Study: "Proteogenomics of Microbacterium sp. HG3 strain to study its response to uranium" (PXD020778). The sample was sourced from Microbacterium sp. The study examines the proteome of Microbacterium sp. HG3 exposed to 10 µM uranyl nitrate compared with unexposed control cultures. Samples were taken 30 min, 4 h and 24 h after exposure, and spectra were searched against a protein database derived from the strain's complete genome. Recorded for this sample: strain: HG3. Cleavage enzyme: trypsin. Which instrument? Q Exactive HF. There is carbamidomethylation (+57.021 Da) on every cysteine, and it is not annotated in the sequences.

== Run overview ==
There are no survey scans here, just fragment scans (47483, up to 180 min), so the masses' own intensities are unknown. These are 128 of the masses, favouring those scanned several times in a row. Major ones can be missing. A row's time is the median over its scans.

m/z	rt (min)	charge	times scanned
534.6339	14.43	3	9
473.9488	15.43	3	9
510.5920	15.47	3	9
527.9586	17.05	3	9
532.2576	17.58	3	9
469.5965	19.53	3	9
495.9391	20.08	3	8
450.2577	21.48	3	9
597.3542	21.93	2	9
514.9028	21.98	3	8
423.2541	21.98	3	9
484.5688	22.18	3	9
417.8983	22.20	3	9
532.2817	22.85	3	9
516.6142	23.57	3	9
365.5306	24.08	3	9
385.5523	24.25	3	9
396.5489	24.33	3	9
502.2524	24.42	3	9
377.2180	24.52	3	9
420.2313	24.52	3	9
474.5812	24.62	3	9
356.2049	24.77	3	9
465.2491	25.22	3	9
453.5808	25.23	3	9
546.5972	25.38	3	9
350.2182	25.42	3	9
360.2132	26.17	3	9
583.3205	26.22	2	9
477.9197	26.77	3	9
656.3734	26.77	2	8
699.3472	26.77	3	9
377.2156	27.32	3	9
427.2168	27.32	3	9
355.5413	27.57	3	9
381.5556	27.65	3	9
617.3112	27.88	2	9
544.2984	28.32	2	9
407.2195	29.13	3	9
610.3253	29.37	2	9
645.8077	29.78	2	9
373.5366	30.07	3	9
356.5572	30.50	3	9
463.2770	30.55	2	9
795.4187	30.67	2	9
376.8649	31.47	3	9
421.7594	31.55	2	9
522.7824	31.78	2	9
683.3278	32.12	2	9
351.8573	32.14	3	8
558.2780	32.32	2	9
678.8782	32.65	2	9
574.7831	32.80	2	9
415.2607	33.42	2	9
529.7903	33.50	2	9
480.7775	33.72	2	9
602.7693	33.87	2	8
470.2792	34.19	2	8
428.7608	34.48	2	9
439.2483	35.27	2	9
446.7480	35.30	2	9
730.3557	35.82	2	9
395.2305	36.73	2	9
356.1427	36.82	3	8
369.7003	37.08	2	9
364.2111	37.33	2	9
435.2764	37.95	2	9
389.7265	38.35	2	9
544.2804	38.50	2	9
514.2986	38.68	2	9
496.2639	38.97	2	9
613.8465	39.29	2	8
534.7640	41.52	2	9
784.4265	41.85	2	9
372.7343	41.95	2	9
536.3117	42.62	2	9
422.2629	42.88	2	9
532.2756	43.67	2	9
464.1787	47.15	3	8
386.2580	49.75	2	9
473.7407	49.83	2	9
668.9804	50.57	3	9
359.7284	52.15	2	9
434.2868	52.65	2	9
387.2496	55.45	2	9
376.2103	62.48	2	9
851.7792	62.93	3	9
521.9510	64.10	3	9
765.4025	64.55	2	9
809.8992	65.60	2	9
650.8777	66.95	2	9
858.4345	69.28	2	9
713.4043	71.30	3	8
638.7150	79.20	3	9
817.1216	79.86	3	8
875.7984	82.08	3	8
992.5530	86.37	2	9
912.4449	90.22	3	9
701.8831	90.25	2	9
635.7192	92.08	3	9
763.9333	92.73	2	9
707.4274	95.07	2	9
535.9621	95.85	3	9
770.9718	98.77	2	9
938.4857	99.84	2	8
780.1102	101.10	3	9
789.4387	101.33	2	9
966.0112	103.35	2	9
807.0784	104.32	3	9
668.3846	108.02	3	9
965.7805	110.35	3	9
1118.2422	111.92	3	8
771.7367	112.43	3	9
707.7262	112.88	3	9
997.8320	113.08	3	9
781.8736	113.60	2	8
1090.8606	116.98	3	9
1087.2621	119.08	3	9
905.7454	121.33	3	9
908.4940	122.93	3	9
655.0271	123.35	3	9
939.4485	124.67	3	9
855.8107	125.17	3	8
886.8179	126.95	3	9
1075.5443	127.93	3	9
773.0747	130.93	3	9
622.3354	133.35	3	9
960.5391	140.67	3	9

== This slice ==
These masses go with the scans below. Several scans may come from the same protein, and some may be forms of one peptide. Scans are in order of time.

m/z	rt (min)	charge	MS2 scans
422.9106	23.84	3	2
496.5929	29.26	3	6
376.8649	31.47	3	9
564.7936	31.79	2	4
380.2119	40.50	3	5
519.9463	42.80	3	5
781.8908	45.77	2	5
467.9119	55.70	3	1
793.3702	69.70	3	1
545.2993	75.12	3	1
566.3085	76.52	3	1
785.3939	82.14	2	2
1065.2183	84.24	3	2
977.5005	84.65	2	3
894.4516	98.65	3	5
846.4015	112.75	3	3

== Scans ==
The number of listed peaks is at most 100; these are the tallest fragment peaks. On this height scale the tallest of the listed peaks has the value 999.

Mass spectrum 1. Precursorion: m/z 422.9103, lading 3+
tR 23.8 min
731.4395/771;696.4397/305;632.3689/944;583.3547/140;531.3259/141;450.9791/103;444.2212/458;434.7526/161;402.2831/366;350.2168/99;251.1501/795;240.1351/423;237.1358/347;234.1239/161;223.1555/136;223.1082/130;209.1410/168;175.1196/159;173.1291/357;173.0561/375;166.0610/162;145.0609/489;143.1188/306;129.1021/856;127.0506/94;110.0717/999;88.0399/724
Peptide matches:
* DGLLHVTEVRK: 99%
Ion assignments: 110.0717 [imm H], 632.3689 [y5], 129.1021 [y1-H2O], 251.1501 [int(LH)], 731.4395 [y6], 88.0399 [a1], 145.0609 [a2], 173.0561 [b2], 402.2831 [y3], 237.1358 [int(HV)], 209.1410 [int(HV-CO)], 434.7526 [y7(2+)], 531.3259 [y4], 223.1555 [int(LH-CO)], 350.2168 [int(LHV)]

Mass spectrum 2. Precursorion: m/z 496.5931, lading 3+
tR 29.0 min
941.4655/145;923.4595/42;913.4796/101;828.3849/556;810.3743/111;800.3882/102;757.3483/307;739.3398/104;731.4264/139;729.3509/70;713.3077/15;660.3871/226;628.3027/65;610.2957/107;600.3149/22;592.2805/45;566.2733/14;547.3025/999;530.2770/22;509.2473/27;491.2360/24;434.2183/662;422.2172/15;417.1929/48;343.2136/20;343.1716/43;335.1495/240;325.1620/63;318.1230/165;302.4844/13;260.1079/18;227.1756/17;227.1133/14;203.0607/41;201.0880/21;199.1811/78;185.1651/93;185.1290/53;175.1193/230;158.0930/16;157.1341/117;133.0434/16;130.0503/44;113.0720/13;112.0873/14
Peptide matches:
* EGRPSTEAILVCR: 99%
Ion assignments: 547.3025 [y4], 434.2183 [y3], 828.3849 [b8], 757.3483 [b7], 335.1495 [y2], 175.1193 [y1], 660.3871 [y5], 318.1230 [y2-NH3], 941.4655 [b9], 731.4264 [y6], 157.1341 [int(AI-CO)], 810.3743 [b8-H2O], 610.2957 [b6-H2O], 739.3398 [b7-H2O], 800.3882 [a8], 913.4796 [a9], 199.1811 [int(IL-CO)], 729.3509 [a7], 628.3027 [b6], 325.1620 [b3-H2O], 185.1290 [int(AI)], 417.1929 [y3-NH3], 343.1716 [b3], 923.4595 [b9-H2O], 509.2473 [b5-H2O], 530.2770 [y4-NH3], 600.3149 [a6], 201.0880 [int(EA)], 260.1079 [int(VC)], 227.1756 [int(IL)], 158.0930 [y1-NH3], 133.0434 [imm C(cam)], 422.2172 [b4-H2O], 112.0873 [imm R-NH3]

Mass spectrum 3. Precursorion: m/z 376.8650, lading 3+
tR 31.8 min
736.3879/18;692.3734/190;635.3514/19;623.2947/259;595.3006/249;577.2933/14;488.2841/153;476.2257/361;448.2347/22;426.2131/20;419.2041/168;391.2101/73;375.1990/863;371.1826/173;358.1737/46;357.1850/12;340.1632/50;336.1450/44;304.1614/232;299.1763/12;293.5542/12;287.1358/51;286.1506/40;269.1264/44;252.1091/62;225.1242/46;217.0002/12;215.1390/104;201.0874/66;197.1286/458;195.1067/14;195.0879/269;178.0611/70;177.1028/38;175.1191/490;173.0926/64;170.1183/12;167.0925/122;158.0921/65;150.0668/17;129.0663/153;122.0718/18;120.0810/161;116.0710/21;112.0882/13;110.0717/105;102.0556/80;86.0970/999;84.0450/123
Peptide matches:
* EIGHGFLAER: 99%
Ion assignments: 86.0970 [imm L/I], 375.1990 [y3], 175.1191 [y1], 476.2257 [b5-H2O], 195.0879 [int(GH)], 623.2947 [b6-H2O], 304.1614 [y2], 692.3734 [y6], 419.2041 [b4-H2O], 120.0810 [imm F], 488.2841 [y4], 84.0450 [imm E-H2O], 167.0925 [int(GH-CO)], 110.0717 [imm H], 215.1390 [a2], 102.0556 [a1], 201.0874 [int(AE)], 158.0921 [y1-NH3], 173.0926 [int(AE-CO)], 252.1091 [int(GHG)], 287.1358 [y2-NH3], 358.1737 [y3-NH3], 225.1242 [b2-H2O], 286.1506 [y2-H2O], 635.3514 [y5], 112.0882 [imm R-NH3], 357.1850 [y3-H2O]

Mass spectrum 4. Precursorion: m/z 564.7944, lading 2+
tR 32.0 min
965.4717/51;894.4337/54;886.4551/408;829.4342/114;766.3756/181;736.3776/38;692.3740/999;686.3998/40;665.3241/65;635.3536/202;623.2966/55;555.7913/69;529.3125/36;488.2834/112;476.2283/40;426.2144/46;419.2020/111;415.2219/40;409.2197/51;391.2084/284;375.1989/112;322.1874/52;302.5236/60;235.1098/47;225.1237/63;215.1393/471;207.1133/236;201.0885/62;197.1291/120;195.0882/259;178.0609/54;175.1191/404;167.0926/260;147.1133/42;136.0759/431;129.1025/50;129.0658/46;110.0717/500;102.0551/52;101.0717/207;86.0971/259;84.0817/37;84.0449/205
Same neutral mass as scan 3, at another charge and at about the same time. Shared peaks include that scan's y1, y3, y4, y5 and y6.
Peptide matches:
* EIGHGFLAER: 99%
Ion assignments: 692.3740 [y6], 110.0717 [imm H], 215.1393 [a2], 886.4551 [y8], 175.1191 [y1], 167.0926 [int(GH-CO)], 195.0882 [int(GH)], 86.0971 [imm L/I], 84.0449 [imm E-H2O], 635.3536 [y5], 829.4342 [y7], 488.2834 [y4], 375.1989 [y3], 419.2020 [b4-H2O], 555.7913 [parent-H2O(2+)], 225.1237 [b2-H2O], 201.0885 [int(AE)], 623.2966 [b6-H2O], 102.0551 [a1], 415.2219 [y7(2+)], 476.2283 [b5-H2O], 736.3776 [b7-H2O]

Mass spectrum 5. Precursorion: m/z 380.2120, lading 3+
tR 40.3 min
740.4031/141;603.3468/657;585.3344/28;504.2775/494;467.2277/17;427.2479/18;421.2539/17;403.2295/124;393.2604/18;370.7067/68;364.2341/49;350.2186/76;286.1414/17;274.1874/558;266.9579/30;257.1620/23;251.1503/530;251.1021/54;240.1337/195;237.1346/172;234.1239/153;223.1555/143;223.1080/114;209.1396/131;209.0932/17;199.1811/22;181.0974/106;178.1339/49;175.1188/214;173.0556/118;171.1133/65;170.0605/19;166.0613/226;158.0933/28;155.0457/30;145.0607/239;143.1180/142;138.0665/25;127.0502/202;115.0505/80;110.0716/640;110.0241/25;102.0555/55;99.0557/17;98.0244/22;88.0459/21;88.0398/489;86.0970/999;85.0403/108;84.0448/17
Relative to scan 1, this peptide measures about 128.09 Da lighter. The peaks in common include scan 1's b2. Moved by the same mass, divided by the ion's charge: that scan's y3 to 274.1874 (y2 here), y4 to 403.2295 (y3 here), y5 to 504.2775 (y4 here), y6 to 603.3468 (y5 here), y7(2+) to 370.7067 (y6(2+) here).
Peptide matches:
* DGLLHVTEVR: 99%
Ion assignments: 86.0970 [imm L/I], 603.3468 [y5], 110.0716 [imm H], 274.1874 [y2], 251.1503 [int(LH)], 504.2775 [y4], 88.0398 [a1], 145.0607 [a2], 175.1188 [y1], 237.1346 [int(HV)], 223.1555 [int(LH-CO)], 143.1180 [int(GL-CO)], 740.4031 [y6], 209.1396 [int(HV-CO)], 403.2295 [y3], 173.0556 [b2], 350.2186 [int(LHV)], 370.7067 [y6(2+)], 171.1133 [int(GL)], 102.0555 [imm E], 364.2341 [int(LLH)], 155.0457 [b2-H2O], 585.3344 [y5-H2O], 158.0933 [y1-NH3], 257.1620 [y2-NH3], 427.2479 [y7(2+)], 421.2539 [int(GLLH)], 84.0448 [imm E-H2O], 286.1414 [b3], 467.2277 [int(HVTE)]

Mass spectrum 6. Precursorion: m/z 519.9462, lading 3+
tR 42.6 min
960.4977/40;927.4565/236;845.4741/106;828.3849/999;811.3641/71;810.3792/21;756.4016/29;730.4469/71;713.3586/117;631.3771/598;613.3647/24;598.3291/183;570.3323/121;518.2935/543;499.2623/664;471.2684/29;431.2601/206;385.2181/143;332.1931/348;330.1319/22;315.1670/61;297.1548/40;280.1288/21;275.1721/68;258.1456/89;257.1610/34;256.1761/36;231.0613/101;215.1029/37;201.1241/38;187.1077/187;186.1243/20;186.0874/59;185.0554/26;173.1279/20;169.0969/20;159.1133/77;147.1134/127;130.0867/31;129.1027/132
Peptide matches:
* RVENVDDVLSVGQK: 99%
Ion assignments: 828.3849 [b7], 499.2623 [b4], 631.3771 [y6], 518.2935 [y5], 332.1931 [y3], 927.4565 [b8], 431.2601 [y4], 187.1077 [int(SV)], 598.3291 [b5], 385.2181 [b3], 129.1027 [y1-H2O], 147.1134 [y1], 570.3323 [a5], 713.3586 [b6], 845.4741 [y8], 231.0613 [int(DD)], 258.1456 [y2-NH3], 159.1133 [int(SV-CO)], 811.3641 [b7-NH3], 730.4469 [y7], 275.1721 [y2], 315.1670 [y3-NH3], 186.0874 [int(GQ)], 960.4977 [y9], 201.1241 [int(LS)], 215.1029 [int(VD)], 256.1761 [b2], 257.1610 [y2-H2O], 130.0867 [y1-NH3], 471.2684 [a4], 613.3647 [y6-H2O], 330.1319 [int(VDD)], 810.3792 [b7-H2O], 173.1279 [int(LS-CO)], 169.0969 [int(SV-H2O)]

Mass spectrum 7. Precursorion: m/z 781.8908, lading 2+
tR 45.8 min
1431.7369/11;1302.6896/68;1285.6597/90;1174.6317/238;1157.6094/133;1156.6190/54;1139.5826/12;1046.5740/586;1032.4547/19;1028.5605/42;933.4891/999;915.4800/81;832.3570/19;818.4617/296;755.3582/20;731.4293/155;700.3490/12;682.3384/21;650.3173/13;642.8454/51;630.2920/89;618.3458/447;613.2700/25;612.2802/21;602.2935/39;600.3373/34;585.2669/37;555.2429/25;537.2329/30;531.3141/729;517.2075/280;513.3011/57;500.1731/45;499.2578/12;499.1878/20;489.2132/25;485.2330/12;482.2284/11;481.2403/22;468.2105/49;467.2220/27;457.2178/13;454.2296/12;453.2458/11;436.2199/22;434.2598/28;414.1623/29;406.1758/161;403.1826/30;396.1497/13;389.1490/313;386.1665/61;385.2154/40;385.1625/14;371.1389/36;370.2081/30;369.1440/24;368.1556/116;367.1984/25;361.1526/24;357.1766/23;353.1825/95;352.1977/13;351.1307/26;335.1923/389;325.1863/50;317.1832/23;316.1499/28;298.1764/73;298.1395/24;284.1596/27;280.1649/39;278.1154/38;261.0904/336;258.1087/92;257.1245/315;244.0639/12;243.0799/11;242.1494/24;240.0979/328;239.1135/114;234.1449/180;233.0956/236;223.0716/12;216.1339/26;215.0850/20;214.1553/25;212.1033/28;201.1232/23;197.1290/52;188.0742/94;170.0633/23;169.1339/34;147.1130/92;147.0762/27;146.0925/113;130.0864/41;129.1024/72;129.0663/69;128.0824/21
Peptide matches:
* MEQQIDSLSPVTSK: 99%
Ion assignments: 933.4891 [y9], 531.3141 [y5], 1046.5740 [y10], 618.3458 [y6], 335.1923 [y3], 261.0904 [b2], 240.0979 [int(EQ-H2O)], 257.1245 [int(QQ)], 389.1490 [b3], 818.4617 [y8], 517.2075 [b4], 1174.6317 [y11], 233.0956 [a2], 234.1449 [y2], 731.4293 [y7], 1157.6094 [y11-NH3], 368.1556 [int(EQQ-H2O)], 147.1130 [y1], 258.1087 [int(EQ)], 1285.6597 [y12-NH3], 630.2920 [b5], 915.4800 [y9-H2O], 298.1764 [int(LSP)], 129.1024 [y1-H2O], 1302.6896 [y12], 386.1665 [int(EQQ)], 513.3011 [y5-H2O], 1156.6190 [y11-H2O], 197.1290 [int(PV)], 642.8454 [y12-H2O(2+)], 1028.5605 [y10-H2O], 130.0864 [y1-NH3], 280.1649 [int(LSP-H2O)], 602.2935 [a5], 371.1389 [b3-H2O], 600.3373 [y6-H2O], 169.1339 [int(PV-CO)], 370.2081 [int(QQI)], 403.1826 [int(DSLS)], 434.2598 [y4], 316.1499 [int(IDS)], 284.1596 [int(SPV)], 216.1339 [y2-H2O], 489.2132 [a4], 214.1553 [int(QI-CO)], 613.2700 [b5-NH3], 298.1395 [int(IDS-H2O)], 361.1526 [a3], 242.1494 [int(QI)], 317.1832 [y3-H2O], 357.1766 [int(QID)], 201.1232 [int(SL)], 612.2802 [b5-H2O], 832.3570 [b7], 485.2330 [int(QQID)], 1431.7369 [y13], 243.0799 [b2-H2O]

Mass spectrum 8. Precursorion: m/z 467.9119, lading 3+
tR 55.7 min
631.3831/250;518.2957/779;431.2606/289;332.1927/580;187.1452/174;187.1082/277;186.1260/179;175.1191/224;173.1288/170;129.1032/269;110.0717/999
Relative to scan 6, this peptide measures about 156.10 Da lighter. Shared peaks include that scan's y3, y4, y5 and y6.
Peptide matches:
* VENVDDVLSVGQK: 90%
Ion assignments: 518.2957 [y5], 332.1927 [y3], 431.2606 [y4], 187.1082 [int(SV)], 129.1032 [y1-H2O], 631.3831 [y6]

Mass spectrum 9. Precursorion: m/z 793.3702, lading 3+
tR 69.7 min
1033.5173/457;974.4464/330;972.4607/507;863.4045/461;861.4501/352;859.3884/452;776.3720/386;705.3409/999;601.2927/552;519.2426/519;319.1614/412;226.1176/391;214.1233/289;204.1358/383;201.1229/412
Peptide matches:
* KWDGWDALTENAQSASVAEDGK: 90%
Ion assignments: 705.3409 [y7], 601.2927 [y6-NH3], 519.2426 [y5], 972.4607 [b8], 863.4045 [y9], 859.3884 [b7], 319.1614 [y3], 776.3720 [y8], 204.1358 [y2], 974.4464 [y10-NH3]

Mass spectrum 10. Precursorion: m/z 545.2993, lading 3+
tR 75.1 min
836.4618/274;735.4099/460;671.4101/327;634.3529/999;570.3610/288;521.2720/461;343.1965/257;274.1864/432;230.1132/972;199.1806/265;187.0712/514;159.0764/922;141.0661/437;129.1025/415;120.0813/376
Peptide matches:
* GETQILGVTTLNM(+15.99)LK: 90%
Ion assignments: 634.3529 [y5], 230.1132 [int(TQ)], 159.0764 [a2], 187.0712 [b2], 521.2720 [y4], 735.4099 [y6], 129.1025 [y1-H2O], 671.4101 [y6-CH4SO], 570.3610 [y5-CH4SO], 836.4618 [y7], 343.1965 [int(TQI)]

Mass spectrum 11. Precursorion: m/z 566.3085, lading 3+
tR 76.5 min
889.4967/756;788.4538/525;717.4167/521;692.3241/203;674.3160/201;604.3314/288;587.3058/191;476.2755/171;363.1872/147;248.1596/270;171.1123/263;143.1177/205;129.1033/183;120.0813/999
Peptide matches:
* VAGTSEFITAIQLDTK picked at isotope +3: 99%
Ion assignments: 120.0813 [imm F], 889.4967 [y8], 788.4538 [y7], 717.4167 [y6], 604.3314 [y5], 248.1596 [y2], 171.1123 [b2], 143.1177 [a2], 692.3241 [b7], 674.3160 [b7-H2O], 587.3058 [y5-NH3], 129.1033 [y1-H2O], 476.2755 [y4], 363.1872 [y3]

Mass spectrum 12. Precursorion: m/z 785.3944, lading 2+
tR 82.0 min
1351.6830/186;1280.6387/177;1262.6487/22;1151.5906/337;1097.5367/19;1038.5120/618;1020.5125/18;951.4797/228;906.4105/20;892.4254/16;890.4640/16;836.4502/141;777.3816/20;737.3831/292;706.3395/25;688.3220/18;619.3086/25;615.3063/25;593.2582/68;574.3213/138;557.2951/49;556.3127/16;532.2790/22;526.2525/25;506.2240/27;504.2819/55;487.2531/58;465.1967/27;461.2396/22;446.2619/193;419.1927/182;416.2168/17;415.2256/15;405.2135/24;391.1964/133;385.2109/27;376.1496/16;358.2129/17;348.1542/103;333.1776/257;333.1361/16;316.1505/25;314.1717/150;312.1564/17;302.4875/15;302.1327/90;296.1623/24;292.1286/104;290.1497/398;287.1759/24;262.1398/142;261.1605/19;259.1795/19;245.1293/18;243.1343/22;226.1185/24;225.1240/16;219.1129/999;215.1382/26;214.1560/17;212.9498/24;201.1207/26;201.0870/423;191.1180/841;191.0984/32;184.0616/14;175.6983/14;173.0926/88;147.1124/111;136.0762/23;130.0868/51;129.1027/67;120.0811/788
Peptide matches:
* AFAELSDVYQIADK: 99%
Ion assignments: 219.1129 [b2], 191.1180 [a2], 120.0811 [imm F], 1038.5120 [y9], 201.0870 [int(AE)], 290.1497 [b3], 1151.5906 [y10], 737.3831 [y6], 333.1776 [y3], 951.4797 [y8], 446.2619 [y4], 1351.6830 [y12], 419.1927 [b4], 1280.6387 [y11], 314.1717 [int(AEL)], 262.1398 [y2], 836.4502 [y7], 574.3213 [y5], 391.1964 [a4], 147.1124 [y1], 292.1286 [int(YQ)], 348.1542 [int(FAE)], 302.1327 [int(SDV)], 173.0926 [int(AE-CO)], 129.1027 [y1-H2O], 504.2819 [a5], 130.0868 [y1-NH3], 557.2951 [y5-NH3], 465.1967 [int(SDVY)], 506.2240 [int(DVYQ)], 215.1382 [int(EL-CO)], 619.3086 [b6], 316.1505 [y3-NH3], 405.2135 [int(YQI)], 296.1623 [int(AEL-H2O)], 136.0762 [imm Y], 532.2790 [b5], 243.1343 [int(EL)], 461.2396 [int(FAEL)], 225.1240 [int(EL-H2O)], 556.3127 [y5-H2O]

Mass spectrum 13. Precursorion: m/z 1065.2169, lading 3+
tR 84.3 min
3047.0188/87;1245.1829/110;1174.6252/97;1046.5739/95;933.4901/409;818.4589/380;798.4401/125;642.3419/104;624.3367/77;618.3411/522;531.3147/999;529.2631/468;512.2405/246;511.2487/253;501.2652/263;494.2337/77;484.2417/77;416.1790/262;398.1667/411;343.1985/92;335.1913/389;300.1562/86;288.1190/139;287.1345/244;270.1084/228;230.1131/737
Against scan 7, this peptide measures about 1630.86 Da heavier. Shared peaks include that scan's y3, y5, y6, y8, y9, y10 and y11.
Peptide matches:
* GETQILGVTTLNM(+15.99)LKM(+15.99)EQQIDSLSPVTSK: 90%
Ion assignments: 531.3147 [y5], 230.1131 [int(TQ)], 618.3411 [y6], 529.2631 [b5], 398.1667 [b4-H2O], 933.4901 [y9], 335.1913 [y3], 818.4589 [y8], 501.2652 [a5], 416.1790 [b4], 511.2487 [b5-H2O], 512.2405 [b5-NH3], 270.1084 [b3-H2O], 288.1190 [b3], 798.4401 [b8], 642.3419 [b6], 1174.6252 [y11], 1046.5739 [y10], 343.1985 [int(TQI)], 624.3367 [b6-H2O]

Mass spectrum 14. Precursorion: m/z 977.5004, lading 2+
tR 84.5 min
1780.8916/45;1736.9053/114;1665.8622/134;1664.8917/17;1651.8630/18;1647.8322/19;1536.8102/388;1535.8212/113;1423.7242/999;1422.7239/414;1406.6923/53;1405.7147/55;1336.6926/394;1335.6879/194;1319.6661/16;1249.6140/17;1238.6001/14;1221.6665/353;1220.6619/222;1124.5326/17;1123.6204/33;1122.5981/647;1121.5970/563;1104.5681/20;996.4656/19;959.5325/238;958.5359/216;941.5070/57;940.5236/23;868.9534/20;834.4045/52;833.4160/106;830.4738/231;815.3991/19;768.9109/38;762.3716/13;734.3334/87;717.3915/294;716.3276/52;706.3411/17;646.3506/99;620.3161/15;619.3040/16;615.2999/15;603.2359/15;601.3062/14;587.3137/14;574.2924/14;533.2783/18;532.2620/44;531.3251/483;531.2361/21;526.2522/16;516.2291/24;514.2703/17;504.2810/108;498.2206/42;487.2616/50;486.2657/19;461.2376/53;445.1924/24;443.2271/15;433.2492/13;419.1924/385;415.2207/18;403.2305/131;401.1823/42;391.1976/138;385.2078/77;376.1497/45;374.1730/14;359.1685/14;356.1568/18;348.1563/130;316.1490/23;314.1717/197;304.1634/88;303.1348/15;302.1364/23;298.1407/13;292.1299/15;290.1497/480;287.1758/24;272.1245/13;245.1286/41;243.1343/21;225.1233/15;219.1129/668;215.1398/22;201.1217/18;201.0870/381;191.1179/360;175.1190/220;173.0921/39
Relative to scan 12, this peptide measures about 384.21 Da heavier. The peaks in common include that scan's b2, b3, b4 and b6. Shifted by that mass: that scan's y1 to 531.3251 (y4 here), y2 to 646.3506 (y5 here), y3 to 717.3915 (y6 here), y4 to 830.4738 (y7 here), y5 to 958.5359 (y8 here).
Peptide matches:
* AFAELSDVYQIADKVER: 99%
Ion assignments: 219.1129 [b2], 1122.5981 [y9+i], 1121.5970 [y9], 531.3251 [y4], 290.1497 [b3], 1422.7239 [y12], 419.1924 [b4], 201.0870 [int(AE)], 191.1179 [a2], 717.3915 [y6], 959.5325 [y8+i], 830.4738 [y7], 1220.6619 [y10], 175.1190 [y1], 958.5359 [y8], 314.1717 [int(AEL)], 1335.6879 [y11], 391.1976 [a4], 403.2305 [y3], 348.1563 [int(FAE)], 1535.8212 [y13], 504.2810 [int(VYQI)], 833.4160 [b8], 646.3506 [y5], 304.1634 [y2], 734.3334 [b7], 941.5070 [y8-NH3], 1405.7147 [y12-NH3], 461.2376 [int(FAEL)], 716.3276 [b7-H2O], 401.1823 [b4-H2O], 173.0921 [int(AE-CO)], 445.1924 [int(ELSD)], 302.1364 [int(SDV)], 940.5236 [y8-H2O], 316.1490 [int(LSD)], 215.1398 [int(EL-CO)], 243.1343 [int(EL)], 1104.5681 [y9-NH3], 815.3991 [b8-H2O], 996.4656 [b9], 1647.8322 [y14-NH3], 201.1217 [int(LS)], 415.2207 [int(LSDV)], 706.3411 [a7], 514.2703 [b5-H2O], 1124.5326 [b10], 619.3040 [b6], 292.1299 [int(YQ)], 225.1233 [int(EL-H2O)], 601.3062 [b6-H2O], 298.1407 [int(LSD-H2O)]

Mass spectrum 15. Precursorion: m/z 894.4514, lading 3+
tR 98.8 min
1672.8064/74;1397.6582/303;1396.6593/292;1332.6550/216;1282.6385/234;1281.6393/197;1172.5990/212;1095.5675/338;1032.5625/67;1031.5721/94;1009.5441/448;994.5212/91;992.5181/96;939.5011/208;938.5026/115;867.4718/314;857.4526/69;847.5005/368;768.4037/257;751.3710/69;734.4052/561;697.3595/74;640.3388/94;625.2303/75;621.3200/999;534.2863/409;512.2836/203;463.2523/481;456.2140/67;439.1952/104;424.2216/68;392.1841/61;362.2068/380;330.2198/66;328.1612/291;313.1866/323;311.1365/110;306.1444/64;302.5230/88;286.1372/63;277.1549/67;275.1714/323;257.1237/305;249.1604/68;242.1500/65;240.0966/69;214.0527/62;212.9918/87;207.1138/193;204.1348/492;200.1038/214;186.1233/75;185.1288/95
Peptide matches:
* LAQQAQGAVAAYLDGETM(+15.99)LLSATSAGK: 99%
Ion assignments: 621.3200 [y7], 734.4052 [y8], 204.1348 [y2], 463.2523 [y5], 1009.5441 [b11], 534.2863 [y6], 362.2068 [y4], 847.5005 [y9], 1095.5675 [y11], 313.1866 [b3], 275.1714 [y3], 867.4718 [b9], 257.1237 [int(QQ)], 1397.6582 [y14+i], 1396.6593 [y14], 328.1612 [int(AQQ)], 768.4037 [b8], 1282.6385 [y13+i], 200.1038 [int(AQ)], 1172.5990 [b12], 512.2836 [b5], 1281.6393 [y13], 938.5026 [b10], 992.5181 [b11-NH3], 185.1288 [b2], 640.3388 [b6], 1031.5721 [y11-CH4SO], 994.5212 [y10], 186.1233 [y2-H2O], 697.3595 [b7], 1672.8064 [y16], 751.3710 [b8-NH3], 249.1604 [int(YL-CO)], 424.2216 [b4-NH3], 277.1549 [int(YL)], 242.1500 [int(AVA)], 306.1444 [int(AAY)], 286.1372 [int(LDG)], 392.1841 [int(YLD)]

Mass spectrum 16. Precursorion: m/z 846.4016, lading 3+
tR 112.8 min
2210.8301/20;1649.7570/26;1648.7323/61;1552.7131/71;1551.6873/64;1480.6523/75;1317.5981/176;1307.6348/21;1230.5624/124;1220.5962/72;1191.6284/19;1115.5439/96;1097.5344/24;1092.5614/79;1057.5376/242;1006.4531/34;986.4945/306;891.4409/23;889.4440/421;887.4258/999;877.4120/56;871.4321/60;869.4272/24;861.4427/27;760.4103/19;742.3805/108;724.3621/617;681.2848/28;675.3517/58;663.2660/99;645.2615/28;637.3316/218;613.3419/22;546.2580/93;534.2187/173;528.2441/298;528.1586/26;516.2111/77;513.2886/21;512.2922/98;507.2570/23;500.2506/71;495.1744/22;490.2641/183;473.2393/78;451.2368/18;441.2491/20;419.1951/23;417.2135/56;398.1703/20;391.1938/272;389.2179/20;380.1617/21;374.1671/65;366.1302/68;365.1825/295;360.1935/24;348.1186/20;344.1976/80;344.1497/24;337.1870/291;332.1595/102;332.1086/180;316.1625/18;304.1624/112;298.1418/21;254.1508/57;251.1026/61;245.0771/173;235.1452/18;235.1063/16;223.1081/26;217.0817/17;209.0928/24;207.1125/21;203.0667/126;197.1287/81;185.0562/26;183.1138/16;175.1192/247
Peptide matches:
* EPGVYPVFPAYSDEVYSFVSER: 99%
Ion assignments: 887.4258 [y7], 724.3621 [y6], 889.4440 [b8], 986.4945 [b9], 528.2441 [b5-H2O], 365.1825 [b4-H2O], 391.1938 [y3], 175.1192 [y1], 1057.5376 [b10], 637.3316 [y5], 490.2641 [y4], 332.1086 [int(SDE)], 1317.5981 [y11], 534.2187 [int(PAYSD)], 245.0771 [int(DE)], 203.0667 [int(SD)], 1230.5624 [y10], 304.1624 [y2], 742.3805 [b7], 332.1595 [int(PAY)], 663.2660 [int(PAYSDE)], 1115.5439 [y9], 546.2580 [b5], 197.1287 [int(PV)], 344.1976 [int(PVF)], 473.2393 [y4-NH3], 1480.6523 [y12], 1220.5962 [b11], 366.1302 [int(YSD)], 374.1671 [y3-NH3], 1551.6873 [b14], 251.1026 [int(YS)], 1648.7323 [y14], 871.4321 [b8-H2O], 675.3517 [int(PVFPAY)], 254.1508 [int(PGV)], 417.2135 [int(PGVY)], 223.1081 [int(YS-CO)], 185.0562 [int(SD-H2O)], 360.1935 [int(VYP)], 209.0928 [b2-H2O], 1097.5344 [y9-H2O], 869.4272 [y7-H2O], 419.1951 [int(PAYS)], 507.2570 [int(YPVF)], 495.1744 [int(YSDE)], 380.1617 [int(YSF-H2O)], 1307.6348 [b12], 207.1125 [int(AY-CO)], 441.2491 [int(PVFP)], 348.1186 [int(YSD-H2O)], 398.1703 [int(YSF)], 217.0817 [int(SE)], 235.1063 [int(AY)]

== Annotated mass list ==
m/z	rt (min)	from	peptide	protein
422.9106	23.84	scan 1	DGLLHVTEVRK	pnp
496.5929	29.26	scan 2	EGRPSTEAILVCR	pnp
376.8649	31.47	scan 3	EIGHGFLAER	pnp
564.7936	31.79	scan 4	EIGHGFLAER	pnp
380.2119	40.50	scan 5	DGLLHVTEVR	pnp
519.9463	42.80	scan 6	RVENVDDVLSVGQK	pnp
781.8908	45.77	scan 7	MEQQIDSLSPVTSK	pnp
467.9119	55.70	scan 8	VENVDDVLSVGQK	pnp
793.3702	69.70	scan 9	KWDGWDALTENAQSASVAEDGK	-
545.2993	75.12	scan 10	GETQILGVTTLNM(+15.99)LK	pnp
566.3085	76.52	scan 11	VAGTSEFITAIQLDTK picked at isotope +3	a variant or close relative of pnp
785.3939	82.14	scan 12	AFAELSDVYQIADK	pnp
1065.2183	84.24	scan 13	GETQILGVTTLNM(+15.99)LKM(+15.99)EQQIDSLSPVTSK	pnp
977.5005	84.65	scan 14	AFAELSDVYQIADKVER	pnp
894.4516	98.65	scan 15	LAQQAQGAVAAYLDGETM(+15.99)LLSATSAGK	pnp
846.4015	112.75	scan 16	EPGVYPVFPAYSDEVYSFVSER	pnp

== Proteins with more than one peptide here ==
- Scans 1, 2, 3, 4, 5, 6, 7, 8, 10, 11, 12, 13, 14, 15 and 16: 14 peptides of Polyribonucleotide nucleotidyltransferase (pnp, A0A4Y4B6L8, Microbacterium maritypicum) or of its close relatives.